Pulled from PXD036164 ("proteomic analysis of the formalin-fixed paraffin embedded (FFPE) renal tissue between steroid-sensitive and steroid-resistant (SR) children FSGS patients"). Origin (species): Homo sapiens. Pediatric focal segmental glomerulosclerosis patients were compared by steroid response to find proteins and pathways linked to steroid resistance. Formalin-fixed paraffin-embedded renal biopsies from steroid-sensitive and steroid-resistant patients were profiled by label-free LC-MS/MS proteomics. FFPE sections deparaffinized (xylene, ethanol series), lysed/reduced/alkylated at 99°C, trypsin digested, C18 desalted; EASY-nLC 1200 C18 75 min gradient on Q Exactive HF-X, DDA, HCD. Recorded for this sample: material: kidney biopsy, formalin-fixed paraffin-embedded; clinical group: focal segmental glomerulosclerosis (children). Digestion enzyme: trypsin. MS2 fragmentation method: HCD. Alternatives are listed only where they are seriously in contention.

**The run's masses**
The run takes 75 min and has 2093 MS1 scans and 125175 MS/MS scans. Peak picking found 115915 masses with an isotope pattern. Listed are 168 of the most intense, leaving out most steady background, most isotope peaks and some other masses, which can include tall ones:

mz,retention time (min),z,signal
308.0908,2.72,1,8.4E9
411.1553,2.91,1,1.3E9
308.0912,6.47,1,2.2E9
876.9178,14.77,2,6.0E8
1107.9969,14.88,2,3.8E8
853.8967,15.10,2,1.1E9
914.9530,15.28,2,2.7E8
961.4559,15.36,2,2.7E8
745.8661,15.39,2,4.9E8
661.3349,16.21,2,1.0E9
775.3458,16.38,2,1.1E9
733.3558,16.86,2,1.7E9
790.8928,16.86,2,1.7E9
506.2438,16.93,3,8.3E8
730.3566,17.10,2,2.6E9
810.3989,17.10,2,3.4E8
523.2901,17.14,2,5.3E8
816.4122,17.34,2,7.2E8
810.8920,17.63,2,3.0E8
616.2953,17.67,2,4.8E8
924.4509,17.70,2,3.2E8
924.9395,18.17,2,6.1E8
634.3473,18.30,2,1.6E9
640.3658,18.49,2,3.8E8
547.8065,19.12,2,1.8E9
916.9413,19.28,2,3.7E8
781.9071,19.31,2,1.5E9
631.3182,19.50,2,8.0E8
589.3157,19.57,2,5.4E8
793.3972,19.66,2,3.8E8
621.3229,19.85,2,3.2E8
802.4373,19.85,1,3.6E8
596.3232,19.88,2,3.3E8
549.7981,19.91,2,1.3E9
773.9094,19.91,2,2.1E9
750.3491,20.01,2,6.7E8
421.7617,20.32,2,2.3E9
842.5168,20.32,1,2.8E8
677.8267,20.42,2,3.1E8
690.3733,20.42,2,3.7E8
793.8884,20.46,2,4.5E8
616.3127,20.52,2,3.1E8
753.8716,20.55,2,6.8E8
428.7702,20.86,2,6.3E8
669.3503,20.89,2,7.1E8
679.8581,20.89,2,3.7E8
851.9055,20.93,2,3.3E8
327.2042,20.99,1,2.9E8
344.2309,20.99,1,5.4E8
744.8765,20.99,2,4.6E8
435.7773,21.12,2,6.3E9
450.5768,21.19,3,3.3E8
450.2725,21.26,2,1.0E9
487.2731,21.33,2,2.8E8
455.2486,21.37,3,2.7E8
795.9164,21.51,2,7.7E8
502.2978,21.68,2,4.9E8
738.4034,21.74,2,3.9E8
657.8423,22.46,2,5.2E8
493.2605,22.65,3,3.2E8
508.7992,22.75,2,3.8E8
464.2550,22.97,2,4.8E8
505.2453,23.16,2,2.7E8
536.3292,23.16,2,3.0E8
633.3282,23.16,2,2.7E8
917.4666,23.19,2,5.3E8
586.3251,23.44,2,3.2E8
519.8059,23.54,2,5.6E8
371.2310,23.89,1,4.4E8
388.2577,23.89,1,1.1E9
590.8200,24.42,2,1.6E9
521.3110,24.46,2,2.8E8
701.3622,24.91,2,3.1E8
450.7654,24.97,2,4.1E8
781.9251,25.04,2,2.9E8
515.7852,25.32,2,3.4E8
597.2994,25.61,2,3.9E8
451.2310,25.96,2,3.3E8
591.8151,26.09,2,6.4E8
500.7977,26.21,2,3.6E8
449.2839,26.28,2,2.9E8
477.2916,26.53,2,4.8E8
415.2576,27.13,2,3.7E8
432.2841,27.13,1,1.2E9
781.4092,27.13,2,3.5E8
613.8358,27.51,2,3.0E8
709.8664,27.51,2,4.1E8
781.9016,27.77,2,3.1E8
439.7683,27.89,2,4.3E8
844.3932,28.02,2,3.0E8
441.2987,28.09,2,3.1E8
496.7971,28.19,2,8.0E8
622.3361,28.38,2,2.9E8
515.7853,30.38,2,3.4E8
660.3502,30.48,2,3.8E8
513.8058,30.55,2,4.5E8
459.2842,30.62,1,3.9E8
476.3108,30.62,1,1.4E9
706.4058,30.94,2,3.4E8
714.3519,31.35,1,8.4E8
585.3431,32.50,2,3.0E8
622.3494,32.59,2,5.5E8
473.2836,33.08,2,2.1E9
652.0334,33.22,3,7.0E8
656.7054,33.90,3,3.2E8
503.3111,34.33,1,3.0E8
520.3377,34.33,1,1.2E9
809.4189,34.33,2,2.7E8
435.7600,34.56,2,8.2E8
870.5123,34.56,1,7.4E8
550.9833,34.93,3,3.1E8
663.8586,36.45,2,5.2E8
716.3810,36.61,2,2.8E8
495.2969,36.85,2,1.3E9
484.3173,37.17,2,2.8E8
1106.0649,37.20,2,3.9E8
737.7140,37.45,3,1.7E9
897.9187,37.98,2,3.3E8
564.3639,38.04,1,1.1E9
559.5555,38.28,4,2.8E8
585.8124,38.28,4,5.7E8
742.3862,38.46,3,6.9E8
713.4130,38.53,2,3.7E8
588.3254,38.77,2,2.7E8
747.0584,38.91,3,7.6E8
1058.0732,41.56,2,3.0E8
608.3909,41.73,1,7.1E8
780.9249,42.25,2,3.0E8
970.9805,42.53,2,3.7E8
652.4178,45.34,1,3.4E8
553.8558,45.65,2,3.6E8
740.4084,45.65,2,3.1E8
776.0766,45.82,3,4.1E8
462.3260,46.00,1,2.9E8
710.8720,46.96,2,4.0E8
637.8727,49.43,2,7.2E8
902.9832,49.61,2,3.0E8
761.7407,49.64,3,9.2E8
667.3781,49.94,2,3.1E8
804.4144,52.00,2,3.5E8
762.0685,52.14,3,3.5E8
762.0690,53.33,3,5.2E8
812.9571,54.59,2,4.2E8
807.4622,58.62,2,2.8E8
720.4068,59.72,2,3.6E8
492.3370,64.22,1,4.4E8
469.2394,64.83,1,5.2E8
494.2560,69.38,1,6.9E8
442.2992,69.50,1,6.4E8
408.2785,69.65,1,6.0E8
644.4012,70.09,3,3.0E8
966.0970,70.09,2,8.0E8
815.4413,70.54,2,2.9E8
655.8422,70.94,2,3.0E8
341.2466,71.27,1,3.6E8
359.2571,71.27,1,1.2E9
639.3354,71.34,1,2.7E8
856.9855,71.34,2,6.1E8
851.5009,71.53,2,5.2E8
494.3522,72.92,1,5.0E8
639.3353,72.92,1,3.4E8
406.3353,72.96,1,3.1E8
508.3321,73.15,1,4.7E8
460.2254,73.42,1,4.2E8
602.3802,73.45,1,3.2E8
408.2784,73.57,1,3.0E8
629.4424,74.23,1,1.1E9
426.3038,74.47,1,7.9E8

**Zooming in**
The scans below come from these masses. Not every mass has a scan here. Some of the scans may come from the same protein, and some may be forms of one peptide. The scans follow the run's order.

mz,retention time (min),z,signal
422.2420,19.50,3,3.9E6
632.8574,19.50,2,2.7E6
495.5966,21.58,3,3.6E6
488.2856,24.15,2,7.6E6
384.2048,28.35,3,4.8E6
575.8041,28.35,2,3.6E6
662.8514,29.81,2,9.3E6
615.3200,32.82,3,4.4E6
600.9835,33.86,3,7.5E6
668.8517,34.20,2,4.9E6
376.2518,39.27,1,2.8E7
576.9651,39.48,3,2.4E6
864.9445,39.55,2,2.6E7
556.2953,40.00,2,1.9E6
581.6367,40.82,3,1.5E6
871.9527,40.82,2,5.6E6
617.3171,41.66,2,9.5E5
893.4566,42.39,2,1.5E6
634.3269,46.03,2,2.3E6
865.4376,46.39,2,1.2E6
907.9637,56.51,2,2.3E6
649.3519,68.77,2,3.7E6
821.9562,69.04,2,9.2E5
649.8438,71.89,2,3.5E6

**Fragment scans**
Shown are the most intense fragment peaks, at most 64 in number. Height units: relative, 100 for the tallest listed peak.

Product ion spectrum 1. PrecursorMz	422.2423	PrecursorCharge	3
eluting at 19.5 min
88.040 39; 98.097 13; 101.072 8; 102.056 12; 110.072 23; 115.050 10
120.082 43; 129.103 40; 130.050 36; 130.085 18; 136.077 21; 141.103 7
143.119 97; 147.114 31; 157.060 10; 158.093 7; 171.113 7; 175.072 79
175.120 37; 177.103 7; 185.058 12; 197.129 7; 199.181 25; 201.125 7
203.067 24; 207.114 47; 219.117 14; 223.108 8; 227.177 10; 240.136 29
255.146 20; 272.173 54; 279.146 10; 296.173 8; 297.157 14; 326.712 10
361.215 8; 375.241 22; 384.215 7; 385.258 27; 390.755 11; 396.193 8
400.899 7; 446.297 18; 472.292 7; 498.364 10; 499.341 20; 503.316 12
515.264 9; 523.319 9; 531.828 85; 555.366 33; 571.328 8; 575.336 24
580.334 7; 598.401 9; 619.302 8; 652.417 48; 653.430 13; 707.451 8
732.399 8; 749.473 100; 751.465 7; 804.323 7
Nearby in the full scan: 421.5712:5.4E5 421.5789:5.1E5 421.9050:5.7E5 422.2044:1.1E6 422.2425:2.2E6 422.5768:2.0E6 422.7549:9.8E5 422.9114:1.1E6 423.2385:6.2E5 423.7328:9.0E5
Assignments: 175.120: y1, 272.173: y2, 385.258: y3, 555.366: y5, 652.417: y6, 326.712: y6^2+, 749.473: y7, 375.241: y7^2+, 446.297: y8^2+, 503.316: y9^2+, 531.828: y10^2+, 203.067: b2, 158.093: y1-NH3, 255.146: y2-NH3, 523.319: y10-NH3^2+, 185.058: b2-H2O, 88.040: a1, 175.072: a2, 143.119: int. GL-CO, 171.113: int. GL, 199.181: int. LL-CO, 227.177: int. LL
Proposed sequence: DSGNK(+14.02)PPGLLPR
Certainty: 90%

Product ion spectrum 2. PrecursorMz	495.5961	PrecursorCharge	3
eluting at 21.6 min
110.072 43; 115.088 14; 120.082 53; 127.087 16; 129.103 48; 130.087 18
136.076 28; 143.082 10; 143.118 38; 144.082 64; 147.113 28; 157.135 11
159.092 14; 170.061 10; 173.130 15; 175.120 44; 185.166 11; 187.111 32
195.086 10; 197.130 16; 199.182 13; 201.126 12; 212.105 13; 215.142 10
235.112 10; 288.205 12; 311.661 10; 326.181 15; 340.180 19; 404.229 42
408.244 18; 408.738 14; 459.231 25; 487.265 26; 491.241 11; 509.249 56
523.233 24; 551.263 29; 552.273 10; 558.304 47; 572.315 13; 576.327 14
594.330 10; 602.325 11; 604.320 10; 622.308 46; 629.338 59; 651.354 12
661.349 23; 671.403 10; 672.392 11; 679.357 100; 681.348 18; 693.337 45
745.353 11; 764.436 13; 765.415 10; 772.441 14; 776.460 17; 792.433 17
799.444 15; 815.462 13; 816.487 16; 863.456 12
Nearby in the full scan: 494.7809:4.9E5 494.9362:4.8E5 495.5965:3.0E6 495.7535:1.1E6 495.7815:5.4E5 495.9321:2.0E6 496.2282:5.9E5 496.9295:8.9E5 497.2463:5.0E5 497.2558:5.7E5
Assignments: 175.120: y1, 404.229: y4, 551.263: y5, 622.308: y6, 693.337: y7, 863.456: y9, 195.086: b2, 509.249: b6, 679.357: b8, 340.180: b8^2+, 792.433: b9, 487.265: y5-CH4SO, 558.304: y6-CH4SO, 629.338: y7-CH4SO, 799.444: y9-CH4SO, 491.241: b6-H2O, 604.320: b7-H2O, 661.349: b8-H2O, 110.072: immonium H
Proposed sequence: HGGSLGLGLAAM(+15.99)GTAR
Certainty: 99%

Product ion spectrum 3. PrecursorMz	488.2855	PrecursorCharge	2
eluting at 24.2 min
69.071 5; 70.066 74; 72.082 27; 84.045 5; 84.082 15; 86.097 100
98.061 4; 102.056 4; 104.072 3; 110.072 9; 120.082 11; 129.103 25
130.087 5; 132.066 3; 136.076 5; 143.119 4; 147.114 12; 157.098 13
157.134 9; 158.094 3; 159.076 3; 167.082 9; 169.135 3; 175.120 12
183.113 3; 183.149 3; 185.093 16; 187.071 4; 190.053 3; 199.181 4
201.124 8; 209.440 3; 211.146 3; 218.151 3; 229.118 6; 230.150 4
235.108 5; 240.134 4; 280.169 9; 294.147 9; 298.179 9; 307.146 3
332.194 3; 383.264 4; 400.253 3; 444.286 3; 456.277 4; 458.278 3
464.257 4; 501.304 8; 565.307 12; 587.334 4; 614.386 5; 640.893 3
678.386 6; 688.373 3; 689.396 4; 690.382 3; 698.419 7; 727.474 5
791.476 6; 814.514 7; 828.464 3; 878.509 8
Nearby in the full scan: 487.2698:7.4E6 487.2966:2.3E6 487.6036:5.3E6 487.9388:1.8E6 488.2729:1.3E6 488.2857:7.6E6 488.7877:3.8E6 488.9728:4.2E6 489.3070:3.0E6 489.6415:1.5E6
Assignments: 147.114: y1, 294.147: y2, 464.257: y4, 565.307: y5, 678.386: y6, 791.476: y7, 878.509: y8, 185.093: b2, 298.179: b3, 129.103: y1-H2O, 130.087: y1-NH3, 230.150: y2-CH4SO, 501.304: y5-CH4SO, 727.474: y7-CH4SO, 814.514: y8-CH4SO, 167.082: b2-H2O, 280.169: b3-H2O, 157.098: a2, 159.076: int. TG, 183.113: int. SL-H2O, 201.124: int. SL, 70.066: immonium P, 84.082: immonium K-NH3, 86.097: immonium L/I
Proposed sequence: PSLITGIM(+15.99)K
Certainty: 99%

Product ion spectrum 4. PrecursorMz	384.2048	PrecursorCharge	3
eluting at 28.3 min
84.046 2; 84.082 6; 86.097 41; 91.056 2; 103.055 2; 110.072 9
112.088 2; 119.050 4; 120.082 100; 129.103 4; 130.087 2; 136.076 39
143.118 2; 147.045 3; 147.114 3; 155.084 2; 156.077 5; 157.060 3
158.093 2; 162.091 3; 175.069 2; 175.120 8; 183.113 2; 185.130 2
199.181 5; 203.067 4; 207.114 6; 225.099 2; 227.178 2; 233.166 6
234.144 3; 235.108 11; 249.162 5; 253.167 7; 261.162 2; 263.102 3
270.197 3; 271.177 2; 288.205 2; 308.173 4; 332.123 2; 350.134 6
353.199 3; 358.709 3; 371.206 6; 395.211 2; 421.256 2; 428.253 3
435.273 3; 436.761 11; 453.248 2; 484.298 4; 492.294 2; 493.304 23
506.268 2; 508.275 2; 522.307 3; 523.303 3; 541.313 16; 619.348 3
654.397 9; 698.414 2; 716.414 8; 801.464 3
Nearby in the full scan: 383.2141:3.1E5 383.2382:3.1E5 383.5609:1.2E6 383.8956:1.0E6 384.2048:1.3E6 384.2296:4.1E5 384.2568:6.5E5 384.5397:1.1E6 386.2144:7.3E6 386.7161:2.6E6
Assignments: 147.114: y1, 234.144: y2, 371.206: y3, 541.313: y5, 654.397: y6, 801.464: y7, 235.108: b2, 350.134: b3, 129.103: y1-H2O, 130.087: y1-NH3, 353.199: y3-H2O, 523.303: y5-H2O, 332.123: b3-H2O, 207.114: a2, 203.067: int. SD, 225.099: int. HS, 233.166: int. FL-CO, 261.162: int. FL, 263.102: int. DF, 308.173: int. GLH, 421.256: int. LGLH, 84.082: immonium K-NH3, 86.097: immonium L/I, 110.072: immonium H, 120.082: immonium F
Proposed sequence: FSDFLGLHSK
Certainty: 99%

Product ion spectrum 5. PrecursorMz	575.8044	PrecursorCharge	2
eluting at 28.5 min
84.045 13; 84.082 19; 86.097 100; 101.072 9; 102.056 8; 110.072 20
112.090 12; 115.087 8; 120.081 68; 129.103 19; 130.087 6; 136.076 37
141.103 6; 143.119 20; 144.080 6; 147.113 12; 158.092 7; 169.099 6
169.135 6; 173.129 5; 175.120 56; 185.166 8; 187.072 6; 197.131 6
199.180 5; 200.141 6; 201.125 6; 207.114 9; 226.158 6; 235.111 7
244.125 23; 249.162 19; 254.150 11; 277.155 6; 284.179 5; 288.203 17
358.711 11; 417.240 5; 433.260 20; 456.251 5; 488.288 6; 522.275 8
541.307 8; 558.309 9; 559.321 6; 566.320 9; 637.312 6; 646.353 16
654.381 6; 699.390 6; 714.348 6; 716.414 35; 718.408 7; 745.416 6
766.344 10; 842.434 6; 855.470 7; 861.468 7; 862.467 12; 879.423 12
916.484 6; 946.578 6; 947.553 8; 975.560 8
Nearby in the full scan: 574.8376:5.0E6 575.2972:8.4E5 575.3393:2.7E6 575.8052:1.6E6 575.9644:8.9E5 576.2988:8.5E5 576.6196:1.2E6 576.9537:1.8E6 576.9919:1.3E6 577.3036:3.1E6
The same neutral mass as scan 4, at another charge and at about the same time. Shared peaks include scan 4's b2, y1, y5 and y6.
Assignments: 147.113: y1, 541.307: y5, 654.381: y6, 916.484: y8, 235.111: b2, 129.103: y1-H2O, 130.087: y1-NH3, 207.114: a2, 84.082: immonium K-NH3, 86.097: immonium L/I, 110.072: immonium H, 120.081: immonium F
Proposed sequence: FSDFLGLHSK
Certainty: 90%

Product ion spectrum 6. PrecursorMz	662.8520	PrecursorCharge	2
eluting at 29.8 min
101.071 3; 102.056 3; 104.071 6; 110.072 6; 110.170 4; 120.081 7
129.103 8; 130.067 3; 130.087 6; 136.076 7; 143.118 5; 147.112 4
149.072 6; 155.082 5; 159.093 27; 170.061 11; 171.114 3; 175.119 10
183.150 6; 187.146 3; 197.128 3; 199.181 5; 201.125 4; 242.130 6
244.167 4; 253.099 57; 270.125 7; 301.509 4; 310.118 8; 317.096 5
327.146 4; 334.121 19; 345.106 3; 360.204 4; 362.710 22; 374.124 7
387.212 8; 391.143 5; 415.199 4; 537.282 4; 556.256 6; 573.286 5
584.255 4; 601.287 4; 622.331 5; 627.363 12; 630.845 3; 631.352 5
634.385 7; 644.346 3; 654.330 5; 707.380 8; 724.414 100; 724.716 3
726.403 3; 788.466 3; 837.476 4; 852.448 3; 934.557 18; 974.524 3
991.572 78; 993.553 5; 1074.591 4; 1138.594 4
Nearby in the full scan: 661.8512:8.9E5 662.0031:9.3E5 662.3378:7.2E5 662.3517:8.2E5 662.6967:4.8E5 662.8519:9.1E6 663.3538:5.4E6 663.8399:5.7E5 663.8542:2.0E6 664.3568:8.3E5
Assignments: 175.119: y1, 360.204: y3, 627.363: y6, 724.414: y7, 362.710: y7^2+, 934.557: y9, 991.572: y10, 1138.594: y11, 334.121: b2, 391.143: b3, 601.287: b5, 707.380: y7-NH3, 974.524: y10-NH3, 270.125: b2-CH4SO, 327.146: b3-CH4SO, 537.282: b5-CH4SO, 573.286: a5, 630.845: parent-CH4SO^2+, 654.330: parent-NH3^2+, 143.118: int. AV-CO, 155.082: int. GP, 171.114: int. AV, 159.093: immonium W, 631.352: parent-CH4SO^2+ isotope
Proposed sequence: WM(+15.99)GPIPPAVNAR
Certainty: 99%

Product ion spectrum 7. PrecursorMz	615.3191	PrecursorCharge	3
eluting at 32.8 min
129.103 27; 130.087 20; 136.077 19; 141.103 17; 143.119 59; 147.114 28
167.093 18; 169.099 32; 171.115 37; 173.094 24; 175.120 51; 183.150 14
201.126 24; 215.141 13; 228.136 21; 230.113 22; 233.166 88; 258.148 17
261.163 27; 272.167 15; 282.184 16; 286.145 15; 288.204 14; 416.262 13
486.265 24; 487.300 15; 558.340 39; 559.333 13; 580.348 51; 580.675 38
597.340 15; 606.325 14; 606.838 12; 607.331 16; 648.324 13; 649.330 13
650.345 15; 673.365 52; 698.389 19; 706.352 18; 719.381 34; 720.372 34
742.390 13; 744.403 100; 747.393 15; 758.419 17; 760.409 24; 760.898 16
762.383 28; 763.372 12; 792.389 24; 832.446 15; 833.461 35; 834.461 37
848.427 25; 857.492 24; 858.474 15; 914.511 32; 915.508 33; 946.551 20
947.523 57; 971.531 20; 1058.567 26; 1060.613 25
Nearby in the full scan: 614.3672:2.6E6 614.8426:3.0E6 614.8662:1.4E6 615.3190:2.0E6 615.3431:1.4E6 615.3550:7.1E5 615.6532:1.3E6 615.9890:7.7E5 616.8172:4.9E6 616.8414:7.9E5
Assignments: no ion series assigned
Proposed sequence: not identified

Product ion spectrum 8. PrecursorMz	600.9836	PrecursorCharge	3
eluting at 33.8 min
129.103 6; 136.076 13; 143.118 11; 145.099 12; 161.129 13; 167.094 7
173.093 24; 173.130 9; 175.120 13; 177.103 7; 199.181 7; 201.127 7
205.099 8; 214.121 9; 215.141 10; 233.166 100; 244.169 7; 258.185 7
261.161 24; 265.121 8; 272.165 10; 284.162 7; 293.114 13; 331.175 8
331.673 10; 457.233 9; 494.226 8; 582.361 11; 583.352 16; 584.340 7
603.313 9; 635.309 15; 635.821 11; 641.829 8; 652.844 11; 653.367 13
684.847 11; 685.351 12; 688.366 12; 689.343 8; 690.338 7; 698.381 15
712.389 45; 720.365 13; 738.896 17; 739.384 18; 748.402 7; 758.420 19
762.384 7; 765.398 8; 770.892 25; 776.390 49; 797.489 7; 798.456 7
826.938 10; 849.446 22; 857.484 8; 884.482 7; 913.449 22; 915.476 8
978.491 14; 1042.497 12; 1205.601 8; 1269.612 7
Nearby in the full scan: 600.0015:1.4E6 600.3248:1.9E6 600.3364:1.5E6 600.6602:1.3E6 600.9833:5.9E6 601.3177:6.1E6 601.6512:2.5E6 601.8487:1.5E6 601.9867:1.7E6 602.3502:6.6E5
Assignments: 161.129: y1, 776.390: y6, 913.449: y7, 457.233: y7^2+, 1042.497: y8, 1269.612: y10, 635.309: y10^2+, 684.847: y11^2+, 720.365: y12^2+, 770.892: y13^2+, 261.161: b2, 143.118: y1-H2O, 272.165: y2-H2O, 712.389: y6-CH4SO, 849.446: y7-CH4SO, 978.491: y8-CH4SO, 603.313: y10-CH4SO^2+, 652.844: y11-CH4SO^2+, 688.366: y12-CH4SO^2+, 738.896: y13-CH4SO^2+, 762.384: y13-NH3^2+, 233.166: a2, 685.351: y11^2+ isotope
Proposed sequence: FLTAVNLEHPEM(+15.99)LEK(+14.02)
Certainty: 80%
Close rivals: FLTAVNLEHPEM(+15.99)LE(+14.02)K (confidence 5%)
The fragments leave the site open.

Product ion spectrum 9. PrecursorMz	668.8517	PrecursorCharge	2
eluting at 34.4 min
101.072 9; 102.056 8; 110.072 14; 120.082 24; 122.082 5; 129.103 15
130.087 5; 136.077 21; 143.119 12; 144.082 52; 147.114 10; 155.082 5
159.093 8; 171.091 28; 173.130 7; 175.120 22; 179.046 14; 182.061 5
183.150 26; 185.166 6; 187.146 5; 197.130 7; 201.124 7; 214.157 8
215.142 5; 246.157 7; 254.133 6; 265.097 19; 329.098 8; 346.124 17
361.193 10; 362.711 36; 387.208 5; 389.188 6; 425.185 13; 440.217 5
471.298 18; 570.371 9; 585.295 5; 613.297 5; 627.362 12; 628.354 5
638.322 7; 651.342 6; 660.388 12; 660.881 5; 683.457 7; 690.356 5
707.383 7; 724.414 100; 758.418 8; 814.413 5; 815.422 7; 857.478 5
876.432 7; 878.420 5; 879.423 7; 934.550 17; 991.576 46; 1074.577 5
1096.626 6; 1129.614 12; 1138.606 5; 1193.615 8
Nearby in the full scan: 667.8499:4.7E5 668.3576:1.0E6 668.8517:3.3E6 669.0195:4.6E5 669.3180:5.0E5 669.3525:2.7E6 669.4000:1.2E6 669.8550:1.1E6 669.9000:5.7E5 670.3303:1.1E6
Compared with scan 6, this peptide measures about 12.00 Da heavier. The peaks in common include that scan's y1, y6, y7, y7^2+, y9 and y10. Shifted by that mass: that scan's b2 to 346.124.
Assignments: 175.120: y1, 246.157: y2, 627.362: y6, 724.414: y7, 362.711: y7^2+, 934.550: y9, 991.576: y10, 346.124: b2, 878.420: b8, 707.383: y7-NH3, 159.093: immonium W
Proposed sequence: (+27.99)-WMGPIPPAVNAR
Certainty: 80%

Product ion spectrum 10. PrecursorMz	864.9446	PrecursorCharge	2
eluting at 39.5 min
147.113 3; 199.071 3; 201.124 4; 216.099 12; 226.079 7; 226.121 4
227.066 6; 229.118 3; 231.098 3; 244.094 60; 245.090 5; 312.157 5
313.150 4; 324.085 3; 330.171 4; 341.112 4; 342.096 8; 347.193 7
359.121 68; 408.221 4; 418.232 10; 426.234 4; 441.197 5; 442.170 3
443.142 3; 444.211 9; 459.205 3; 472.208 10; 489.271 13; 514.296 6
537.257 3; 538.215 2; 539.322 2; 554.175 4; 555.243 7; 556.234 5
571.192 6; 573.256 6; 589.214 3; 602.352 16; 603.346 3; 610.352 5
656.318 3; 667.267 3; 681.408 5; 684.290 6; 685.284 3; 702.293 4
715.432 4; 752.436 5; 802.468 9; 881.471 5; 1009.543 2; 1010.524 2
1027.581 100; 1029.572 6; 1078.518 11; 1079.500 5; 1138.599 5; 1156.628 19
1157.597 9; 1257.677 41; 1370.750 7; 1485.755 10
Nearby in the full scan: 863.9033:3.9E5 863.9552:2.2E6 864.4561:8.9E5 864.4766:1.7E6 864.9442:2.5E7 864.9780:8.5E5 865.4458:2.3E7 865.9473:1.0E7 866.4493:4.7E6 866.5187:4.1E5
Assignments: 147.113: y1, 347.193: y3, 418.232: y4, 489.271: y5, 602.352: y6, 715.432: y7, 802.468: y8, 1027.581: y10, 514.296: y10^2+, 1156.628: y11, 1257.677: y12, 1370.750: y13, 244.094: b2, 359.121: b3, 472.208: b4, 573.256: b5, 702.293: b6, 330.171: y3-NH3, 1138.599: y11-H2O, 226.079: b2-H2O, 227.066: b2-NH3, 341.112: b3-H2O, 342.096: b3-NH3, 555.243: b5-H2O, 556.234: b5-NH3, 684.290: b6-H2O, 216.099: a2, 444.211: a4, 201.124: int. SI, 226.121: int. PQ, 229.118: int. DI, 231.098: int. TE, 313.150: int. PQS, 426.234: int. PQSI, 539.322: int. PQSIL
Proposed sequence: NEDITEPQSILAAAEK
Certainty: 99%

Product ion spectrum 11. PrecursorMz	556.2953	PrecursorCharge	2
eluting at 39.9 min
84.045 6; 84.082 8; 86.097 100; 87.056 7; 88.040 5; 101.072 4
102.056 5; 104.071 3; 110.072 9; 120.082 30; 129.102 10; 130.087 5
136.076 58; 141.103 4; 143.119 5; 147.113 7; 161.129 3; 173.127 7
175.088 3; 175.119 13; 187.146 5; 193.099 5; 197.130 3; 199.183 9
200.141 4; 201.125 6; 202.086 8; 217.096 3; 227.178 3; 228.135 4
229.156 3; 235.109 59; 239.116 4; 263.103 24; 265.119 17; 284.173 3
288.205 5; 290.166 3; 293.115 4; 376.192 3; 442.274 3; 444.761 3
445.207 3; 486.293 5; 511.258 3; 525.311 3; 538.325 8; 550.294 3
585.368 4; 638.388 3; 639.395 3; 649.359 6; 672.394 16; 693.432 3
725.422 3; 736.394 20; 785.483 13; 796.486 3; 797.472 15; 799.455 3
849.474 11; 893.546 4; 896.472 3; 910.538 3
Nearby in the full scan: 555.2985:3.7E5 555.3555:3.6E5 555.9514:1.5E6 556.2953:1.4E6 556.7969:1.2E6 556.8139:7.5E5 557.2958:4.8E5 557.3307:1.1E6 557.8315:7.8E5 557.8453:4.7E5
Assignments: 147.113: y1, 290.166: y2, 550.294: y4, 649.359: y5, 736.394: y6, 849.474: y7, 263.103: b2, 376.192: b3, 129.102: y1-H2O, 130.087: y1-NH3, 486.293: y4-CH4SO, 672.394: y6-CH4SO, 785.483: y7-CH4SO, 445.207: b4-H2O, 88.040: a1, 235.109: a2, 173.127: int. LS-CO, 201.125: int. LS, 84.082: immonium K-NH3, 86.097: immonium L/I, 120.082: immonium F
Proposed sequence: DFLSVM(+15.99)LE(+14.02)K
Certainty: 90%

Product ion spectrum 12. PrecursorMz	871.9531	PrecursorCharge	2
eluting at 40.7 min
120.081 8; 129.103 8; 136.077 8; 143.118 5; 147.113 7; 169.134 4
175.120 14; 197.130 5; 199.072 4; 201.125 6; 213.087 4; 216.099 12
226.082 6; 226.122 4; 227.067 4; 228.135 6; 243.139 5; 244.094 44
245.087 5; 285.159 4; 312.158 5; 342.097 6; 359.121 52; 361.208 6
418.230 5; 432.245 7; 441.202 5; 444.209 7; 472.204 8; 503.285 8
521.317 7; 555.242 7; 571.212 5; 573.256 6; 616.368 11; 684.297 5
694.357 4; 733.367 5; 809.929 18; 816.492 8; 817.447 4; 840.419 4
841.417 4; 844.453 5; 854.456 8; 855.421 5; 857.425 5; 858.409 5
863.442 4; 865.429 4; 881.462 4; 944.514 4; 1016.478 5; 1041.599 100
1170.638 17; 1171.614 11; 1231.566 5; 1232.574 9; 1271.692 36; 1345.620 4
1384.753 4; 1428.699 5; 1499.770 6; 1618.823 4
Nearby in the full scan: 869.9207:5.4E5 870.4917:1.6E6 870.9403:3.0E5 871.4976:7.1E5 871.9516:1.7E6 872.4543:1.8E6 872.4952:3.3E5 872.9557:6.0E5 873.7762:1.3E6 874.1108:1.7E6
Compared with scan 10, this peptide measures about 14.02 Da heavier. Shared peaks include scan 10's b2, b3, b4, b5 and y1. Shifted by that mass: that scan's y3 to 361.208, y4 to 432.245, y5 to 503.285, y6 to 616.368, y8 to 816.492.
Assignments: 147.113: y1, 361.208: y3, 432.245: y4, 503.285: y5, 616.368: y6, 816.492: y8, 1041.599: y10, 1170.638: y11, 1271.692: y12, 244.094: b2, 359.121: b3, 472.204: b4, 573.256: b5, 129.103: y1-H2O, 226.082: b2-H2O, 227.067: b2-NH3, 342.097: b3-NH3, 555.242: b5-H2O, 216.099: a2, 444.209: a4, 863.442: parent-NH3^2+, 201.125: int. SI
Proposed sequence: NEDITEPQSILAAAE(+14.02)K
Certainty: 85%

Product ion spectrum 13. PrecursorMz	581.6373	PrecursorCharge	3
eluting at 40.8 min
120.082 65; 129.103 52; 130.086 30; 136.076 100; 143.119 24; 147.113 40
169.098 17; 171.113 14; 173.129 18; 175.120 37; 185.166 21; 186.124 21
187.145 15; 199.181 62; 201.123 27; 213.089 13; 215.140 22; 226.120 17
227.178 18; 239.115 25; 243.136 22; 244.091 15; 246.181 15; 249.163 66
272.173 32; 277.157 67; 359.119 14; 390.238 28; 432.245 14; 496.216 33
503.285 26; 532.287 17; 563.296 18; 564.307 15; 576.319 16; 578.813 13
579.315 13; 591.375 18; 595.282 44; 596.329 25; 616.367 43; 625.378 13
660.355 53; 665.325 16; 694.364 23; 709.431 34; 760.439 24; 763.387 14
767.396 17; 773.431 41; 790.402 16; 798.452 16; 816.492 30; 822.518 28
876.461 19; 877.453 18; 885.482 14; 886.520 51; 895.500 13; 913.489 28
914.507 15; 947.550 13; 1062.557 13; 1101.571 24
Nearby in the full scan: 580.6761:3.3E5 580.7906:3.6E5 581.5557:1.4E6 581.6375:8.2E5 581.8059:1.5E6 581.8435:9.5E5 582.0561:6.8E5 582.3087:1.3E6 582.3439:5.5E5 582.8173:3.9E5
Assignments: 147.113: y1, 432.245: y4, 503.285: y5, 616.367: y6, 816.492: y8, 244.091: b2, 359.119: b3, 129.103: y1-H2O, 130.086: y1-NH3, 243.136: y5-H2O^2+
Proposed sequence: NEDITEPQSILAAAE(+14.02)K
Certainty: 40%

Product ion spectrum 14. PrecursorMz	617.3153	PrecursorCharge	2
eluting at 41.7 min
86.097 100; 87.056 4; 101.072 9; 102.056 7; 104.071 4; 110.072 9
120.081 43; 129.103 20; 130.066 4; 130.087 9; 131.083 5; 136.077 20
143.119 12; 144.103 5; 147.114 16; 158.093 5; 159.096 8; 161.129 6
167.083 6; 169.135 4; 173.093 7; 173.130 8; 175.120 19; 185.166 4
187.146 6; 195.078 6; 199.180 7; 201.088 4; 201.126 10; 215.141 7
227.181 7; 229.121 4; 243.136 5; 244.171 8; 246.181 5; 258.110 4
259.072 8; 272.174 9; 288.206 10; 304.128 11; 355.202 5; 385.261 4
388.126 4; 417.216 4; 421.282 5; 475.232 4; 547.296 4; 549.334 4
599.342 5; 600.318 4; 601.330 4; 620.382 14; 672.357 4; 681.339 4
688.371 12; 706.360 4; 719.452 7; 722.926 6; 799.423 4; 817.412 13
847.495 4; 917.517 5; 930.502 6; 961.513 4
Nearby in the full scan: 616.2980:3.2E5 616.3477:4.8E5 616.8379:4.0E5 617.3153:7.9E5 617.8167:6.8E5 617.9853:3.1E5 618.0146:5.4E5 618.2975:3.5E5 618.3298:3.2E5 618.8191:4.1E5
Assignments: 175.120: y1, 272.174: y2, 385.261: y3, 601.330: y5, 688.371: y6, 817.412: y7, 930.502: y8, 304.128: b2, 417.216: b3, 158.093: y1-NH3, 86.097: immonium L/I, 101.072: immonium Q, 102.056: immonium E, 120.081: immonium F
Proposed sequence: (+27.99)-QFLESSELPR
Certainty: 85%

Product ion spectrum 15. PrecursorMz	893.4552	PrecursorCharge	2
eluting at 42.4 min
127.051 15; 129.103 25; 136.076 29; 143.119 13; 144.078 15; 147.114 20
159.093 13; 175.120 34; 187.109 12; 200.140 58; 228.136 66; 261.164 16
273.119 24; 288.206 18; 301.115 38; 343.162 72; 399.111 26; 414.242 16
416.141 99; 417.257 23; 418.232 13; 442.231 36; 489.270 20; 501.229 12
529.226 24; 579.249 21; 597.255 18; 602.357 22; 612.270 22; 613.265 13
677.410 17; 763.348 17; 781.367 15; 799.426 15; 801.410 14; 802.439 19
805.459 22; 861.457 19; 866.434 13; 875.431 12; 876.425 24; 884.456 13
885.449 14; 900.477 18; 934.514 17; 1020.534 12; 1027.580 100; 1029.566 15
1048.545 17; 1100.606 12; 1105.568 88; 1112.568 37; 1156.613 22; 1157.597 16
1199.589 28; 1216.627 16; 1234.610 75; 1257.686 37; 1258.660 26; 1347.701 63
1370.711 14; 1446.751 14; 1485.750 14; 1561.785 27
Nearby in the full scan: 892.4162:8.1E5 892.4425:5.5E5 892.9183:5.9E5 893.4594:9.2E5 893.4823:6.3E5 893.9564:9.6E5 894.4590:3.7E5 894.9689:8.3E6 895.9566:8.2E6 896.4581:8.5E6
Against scan 10, the neutral mass is about 57.02 Da heavier. Recurring here: scan 10's y1, y4, y5, y6, y10, y11 and y12. Moved by the same mass: scan 10's b2 to 301.115, b3 to 416.141, b4 to 529.226.
Assignments: 147.114: y1, 418.232: y4, 489.270: y5, 602.357: y6, 1027.580: y10, 1156.613: y11, 1257.686: y12, 1485.750: y14, 301.115: b2, 416.141: b3, 529.226: b4, 129.103: y1-H2O, 399.111: b3-NH3, 612.270: b5-H2O, 144.078: a1, 273.119: a2, 501.229: a4, 884.456: parent-H2O^2+, 343.162: int. AAAE
Proposed sequence: (+57.02)-NEDITEPQSILAAAEK
Certainty: 65%
Close rivals: NE(+57.02)DITEPQSILAAAEK (confidence 5%)
The fragments leave the site open.

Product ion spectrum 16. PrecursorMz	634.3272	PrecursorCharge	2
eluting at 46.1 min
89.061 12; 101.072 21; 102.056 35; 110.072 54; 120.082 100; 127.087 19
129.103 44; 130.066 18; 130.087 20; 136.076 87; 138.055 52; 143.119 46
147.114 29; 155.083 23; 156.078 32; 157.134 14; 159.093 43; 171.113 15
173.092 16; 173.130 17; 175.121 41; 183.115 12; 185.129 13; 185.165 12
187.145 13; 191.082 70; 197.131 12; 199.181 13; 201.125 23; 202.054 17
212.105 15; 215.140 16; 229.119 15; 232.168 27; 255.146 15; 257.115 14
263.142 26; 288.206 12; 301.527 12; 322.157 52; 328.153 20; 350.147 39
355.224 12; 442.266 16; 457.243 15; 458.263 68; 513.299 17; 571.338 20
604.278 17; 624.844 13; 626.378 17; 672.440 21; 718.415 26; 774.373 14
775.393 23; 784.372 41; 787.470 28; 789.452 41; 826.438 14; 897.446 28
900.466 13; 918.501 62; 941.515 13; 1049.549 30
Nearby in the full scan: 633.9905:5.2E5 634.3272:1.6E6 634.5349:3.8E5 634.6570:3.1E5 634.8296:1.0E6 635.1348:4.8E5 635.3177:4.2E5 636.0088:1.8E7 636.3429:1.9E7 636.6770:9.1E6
Assignments: 147.114: y1, 458.263: y4, 571.338: y5, 718.415: y6, 789.452: y7, 918.501: y8, 350.147: b2, 129.103: y1-H2O, 130.087: y1-NH3, 201.125: y2-NH3, 900.466: y8-H2O, 322.157: a2, 102.056: immonium E, 120.082: immonium F, 136.076: immonium Y, 159.093: immonium W
Proposed sequence: YWEAFLPE(+14.02)AK
Certainty: 70%

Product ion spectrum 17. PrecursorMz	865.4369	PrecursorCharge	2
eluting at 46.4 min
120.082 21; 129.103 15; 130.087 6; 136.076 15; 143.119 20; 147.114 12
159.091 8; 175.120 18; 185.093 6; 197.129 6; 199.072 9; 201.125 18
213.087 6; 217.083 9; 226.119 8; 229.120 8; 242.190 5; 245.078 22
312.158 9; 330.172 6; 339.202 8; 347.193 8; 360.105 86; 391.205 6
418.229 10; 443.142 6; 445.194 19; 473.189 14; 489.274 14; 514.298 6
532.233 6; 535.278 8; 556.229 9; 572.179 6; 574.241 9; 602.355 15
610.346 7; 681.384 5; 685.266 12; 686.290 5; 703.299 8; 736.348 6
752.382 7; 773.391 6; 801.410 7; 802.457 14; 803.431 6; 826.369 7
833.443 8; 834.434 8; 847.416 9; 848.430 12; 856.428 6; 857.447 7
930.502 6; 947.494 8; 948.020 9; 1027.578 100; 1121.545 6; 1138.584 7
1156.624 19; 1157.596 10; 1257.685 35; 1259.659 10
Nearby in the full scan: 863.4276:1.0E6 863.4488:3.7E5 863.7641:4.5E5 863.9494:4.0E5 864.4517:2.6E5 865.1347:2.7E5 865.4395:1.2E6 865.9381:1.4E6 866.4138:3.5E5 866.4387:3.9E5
Relative to scan 10, this peptide measures about 0.98 Da heavier. The peaks in common include that scan's y4, y5, y6, y8, y10, y10^2+, y11 and y12. Shifted by that mass: that scan's b2 to 245.078, b3 to 360.105, b4 to 473.189, b5 to 574.241.
Assignments: 147.114: y1, 347.193: y3, 418.229: y4, 489.274: y5, 602.355: y6, 802.457: y8, 1027.578: y10, 514.298: y10^2+, 1156.624: y11, 1257.685: y12, 245.078: b2, 360.105: b3, 473.189: b4, 574.241: b5, 129.103: y1-H2O, 130.087: y1-NH3, 330.172: y3-NH3, 556.229: b5-H2O, 685.266: b6-H2O, 217.083: a2, 445.194: a4, 856.428: parent-H2O^2+, 201.125: int. SI, 226.119: int. PQ, 229.120: int. DI
Proposed sequence: N(+0.98)EDITEPQSILAAAEK
Certainty: 99%

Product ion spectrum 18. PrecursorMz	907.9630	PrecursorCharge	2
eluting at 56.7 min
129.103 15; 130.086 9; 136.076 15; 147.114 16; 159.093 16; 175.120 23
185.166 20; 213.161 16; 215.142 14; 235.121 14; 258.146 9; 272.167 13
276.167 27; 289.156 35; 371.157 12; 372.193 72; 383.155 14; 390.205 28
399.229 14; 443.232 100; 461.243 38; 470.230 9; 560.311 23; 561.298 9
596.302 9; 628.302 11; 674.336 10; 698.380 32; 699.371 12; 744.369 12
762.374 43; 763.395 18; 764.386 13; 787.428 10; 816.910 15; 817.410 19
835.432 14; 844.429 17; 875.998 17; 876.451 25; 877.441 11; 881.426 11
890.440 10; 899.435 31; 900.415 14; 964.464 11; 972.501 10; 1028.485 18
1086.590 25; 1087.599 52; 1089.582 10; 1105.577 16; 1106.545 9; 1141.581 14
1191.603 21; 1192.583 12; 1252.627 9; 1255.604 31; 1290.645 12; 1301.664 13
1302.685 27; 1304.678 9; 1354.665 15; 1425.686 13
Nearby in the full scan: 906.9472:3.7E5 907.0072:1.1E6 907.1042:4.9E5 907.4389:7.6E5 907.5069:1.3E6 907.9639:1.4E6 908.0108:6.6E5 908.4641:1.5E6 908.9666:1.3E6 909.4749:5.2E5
Assignments: 147.114: y1, 762.374: y6, 899.435: y7, 1028.485: y8, 1255.604: y10, 628.302: y10^2+, 1354.665: y11, 289.156: b2, 390.205: b3, 461.243: b4, 560.311: b5, 129.103: y1-H2O, 130.086: y1-NH3, 258.146: y2-H2O, 698.380: y6-CH4SO, 744.369: y6-H2O, 835.432: y7-CH4SO, 881.426: y7-H2O, 1191.603: y10-CH4SO, 372.193: b3-H2O, 443.232: b4-H2O, 215.142: int. LT, 235.121: int. HP
Proposed sequence: (+27.99)-FLTAVNLEHPEM(+15.99)LEK
Certainty: 80%
Close rivals: (+27.99)-FLTAVNLEHP(+15.99)EMLEK (confidence 10%)
The fragments leave the site open.

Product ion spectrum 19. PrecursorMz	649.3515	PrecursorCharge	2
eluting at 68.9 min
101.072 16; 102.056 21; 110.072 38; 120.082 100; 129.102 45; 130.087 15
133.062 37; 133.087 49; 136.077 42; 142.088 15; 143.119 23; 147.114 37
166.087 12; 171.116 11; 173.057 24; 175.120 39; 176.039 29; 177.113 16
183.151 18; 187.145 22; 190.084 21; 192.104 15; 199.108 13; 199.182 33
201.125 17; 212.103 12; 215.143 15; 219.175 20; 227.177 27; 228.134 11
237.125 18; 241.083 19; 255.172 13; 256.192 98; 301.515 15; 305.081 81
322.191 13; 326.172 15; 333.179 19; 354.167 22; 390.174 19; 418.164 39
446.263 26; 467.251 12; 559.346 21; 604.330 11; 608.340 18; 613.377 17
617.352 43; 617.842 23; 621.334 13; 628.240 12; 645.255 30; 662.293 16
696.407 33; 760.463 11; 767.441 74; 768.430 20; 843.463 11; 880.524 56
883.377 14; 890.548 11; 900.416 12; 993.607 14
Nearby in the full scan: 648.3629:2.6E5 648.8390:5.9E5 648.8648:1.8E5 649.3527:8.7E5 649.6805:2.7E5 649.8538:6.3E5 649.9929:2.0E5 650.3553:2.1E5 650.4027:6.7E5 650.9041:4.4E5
Assignments: 147.114: y1, 333.179: y3, 446.263: y4, 559.346: y5, 696.407: y6, 767.441: y7, 880.524: y8, 993.607: y9, 176.039: b1, 305.081: b2, 418.164: b3, 129.102: y1-H2O, 130.087: y1-NH3, 241.083: b2-CH4SO, 354.167: b3-CH4SO, 467.251: b4-CH4SO, 390.174: a3, 322.191: int. LAH, 102.056: immonium E, 110.072: immonium H
Proposed sequence: (+27.99)-M(+15.99)ELLAHLLGEK
Certainty: 90%

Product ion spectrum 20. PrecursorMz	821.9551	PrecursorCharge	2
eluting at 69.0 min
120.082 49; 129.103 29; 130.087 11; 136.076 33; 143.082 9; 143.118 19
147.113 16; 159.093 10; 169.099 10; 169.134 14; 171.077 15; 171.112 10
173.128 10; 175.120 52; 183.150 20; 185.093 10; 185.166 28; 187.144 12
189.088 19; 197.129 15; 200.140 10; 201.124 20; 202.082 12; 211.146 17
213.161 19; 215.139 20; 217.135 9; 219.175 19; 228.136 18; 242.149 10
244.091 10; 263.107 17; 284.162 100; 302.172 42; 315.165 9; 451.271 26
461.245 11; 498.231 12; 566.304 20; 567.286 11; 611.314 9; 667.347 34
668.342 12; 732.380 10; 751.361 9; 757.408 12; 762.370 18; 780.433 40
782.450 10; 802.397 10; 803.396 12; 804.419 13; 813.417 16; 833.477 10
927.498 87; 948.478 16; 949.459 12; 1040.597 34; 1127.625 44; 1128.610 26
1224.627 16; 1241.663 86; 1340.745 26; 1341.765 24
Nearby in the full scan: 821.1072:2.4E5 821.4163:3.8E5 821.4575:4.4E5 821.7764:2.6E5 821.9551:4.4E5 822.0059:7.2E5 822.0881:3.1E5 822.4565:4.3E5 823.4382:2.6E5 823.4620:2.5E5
Assignments: no ion series assigned
Proposed sequence: no confident match

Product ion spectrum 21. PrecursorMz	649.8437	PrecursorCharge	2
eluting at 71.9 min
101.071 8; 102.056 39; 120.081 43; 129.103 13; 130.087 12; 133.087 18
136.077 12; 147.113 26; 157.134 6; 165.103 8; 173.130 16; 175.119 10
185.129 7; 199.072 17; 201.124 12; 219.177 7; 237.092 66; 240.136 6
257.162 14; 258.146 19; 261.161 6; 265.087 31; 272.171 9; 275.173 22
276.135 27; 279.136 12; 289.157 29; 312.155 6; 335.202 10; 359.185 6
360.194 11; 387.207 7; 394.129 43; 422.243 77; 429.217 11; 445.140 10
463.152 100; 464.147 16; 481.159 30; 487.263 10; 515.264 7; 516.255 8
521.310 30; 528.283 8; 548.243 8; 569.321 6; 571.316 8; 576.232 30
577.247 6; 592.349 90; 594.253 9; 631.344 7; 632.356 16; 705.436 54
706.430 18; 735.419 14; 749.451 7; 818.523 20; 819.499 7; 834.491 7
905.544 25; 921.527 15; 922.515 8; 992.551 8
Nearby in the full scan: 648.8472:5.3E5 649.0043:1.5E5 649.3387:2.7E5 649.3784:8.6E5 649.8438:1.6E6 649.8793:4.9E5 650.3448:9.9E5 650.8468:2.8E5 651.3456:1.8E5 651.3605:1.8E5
Assignments: 147.113: y1, 275.173: y2, 422.243: y3, 521.310: y4, 592.349: y5, 705.436: y6, 818.523: y7, 905.544: y8, 265.087: b2, 394.129: b3, 481.159: b4, 594.253: b5, 129.103: y1-H2O, 130.087: y1-NH3, 257.162: y2-H2O, 258.146: y2-NH3, 463.152: b4-H2O, 576.232: b5-H2O, 237.092: a2, 157.134: int. IA-CO, 173.130: int. SL-CO, 185.129: int. IA, 201.124: int. SL, 276.135: int. FQ, 101.071: immonium Q, 102.056: immonium E, 120.081: immonium F
Proposed sequence: C(+47.98)IESLIAVFQK
Certainty: 85%

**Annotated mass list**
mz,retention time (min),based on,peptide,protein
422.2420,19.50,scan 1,DSGNK(+14.02)PPGLLPR,GSTK1
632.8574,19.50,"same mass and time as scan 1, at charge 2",DSGNK(+14.02)PPGLLPR,GSTK1
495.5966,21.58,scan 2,HGGSLGLGLAAM(+15.99)GTAR,PSMD1
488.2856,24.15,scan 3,PSLITGIM(+15.99)K,GSTK1
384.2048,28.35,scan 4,FSDFLGLHSK,SNX2
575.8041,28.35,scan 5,FSDFLGLHSK,SNX2
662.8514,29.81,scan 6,WM(+15.99)GPIPPAVNAR,GSTK1
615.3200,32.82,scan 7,unknown,-
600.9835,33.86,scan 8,FLTAVNLEHPEM(+15.99)LEK(+14.02) (site uncertain),GSTK1
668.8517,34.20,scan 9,(+27.99)-WMGPIPPAVNAR (uncertain),"GSTK1, if the peptide is right"
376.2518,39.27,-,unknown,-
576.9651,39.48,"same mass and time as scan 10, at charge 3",NEDITEPQSILAAAEK,GSTK1
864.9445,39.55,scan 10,NEDITEPQSILAAAEK,GSTK1
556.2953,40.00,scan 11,DFLSVM(+15.99)LE(+14.02)K,GSTK1
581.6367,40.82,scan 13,NEDITEPQSILAAAE(+14.02)K (only a guess),"GSTK1, if the peptide is right"
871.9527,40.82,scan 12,NEDITEPQSILAAAE(+14.02)K,GSTK1
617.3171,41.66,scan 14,(+27.99)-QFLESSELPR,SNX2
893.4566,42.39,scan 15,(+57.02)-NEDITEPQSILAAAEK (uncertain),"GSTK1, if the peptide is right"
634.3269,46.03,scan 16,YWEAFLPE(+14.02)AK (uncertain),"SNX2 (or a close relative), if the peptide is right"
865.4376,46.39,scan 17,N(+0.98)EDITEPQSILAAAEK,GSTK1
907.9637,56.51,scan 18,(+27.99)-FLTAVNLEHPEM(+15.99)LEK (site uncertain),GSTK1
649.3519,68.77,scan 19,(+27.99)-M(+15.99)ELLAHLLGEK,GSTK1
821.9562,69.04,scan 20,unknown,-
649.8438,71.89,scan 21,C(+47.98)IESLIAVFQK,S100A11

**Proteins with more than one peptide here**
- Scans 1, 3, 6, 8, 10, 11, 12, 17, 18 and 19: 7 peptides of Glutathione S-transferase kappa 1 (GSTK1, Q9Y2Q3). These scans cover residues 41-61, 86-94, 102-116, 129-144 and 203-225 of its 226 residues. Scans 9, 13 and 15 may belong here too.
- Scans 4, 5 and 14: 2 peptides of Sorting nexin-2 (SNX2, O60749). These scans cover residues 184-193 and 260-269 of its 519 residues. Scan 16 may belong here too.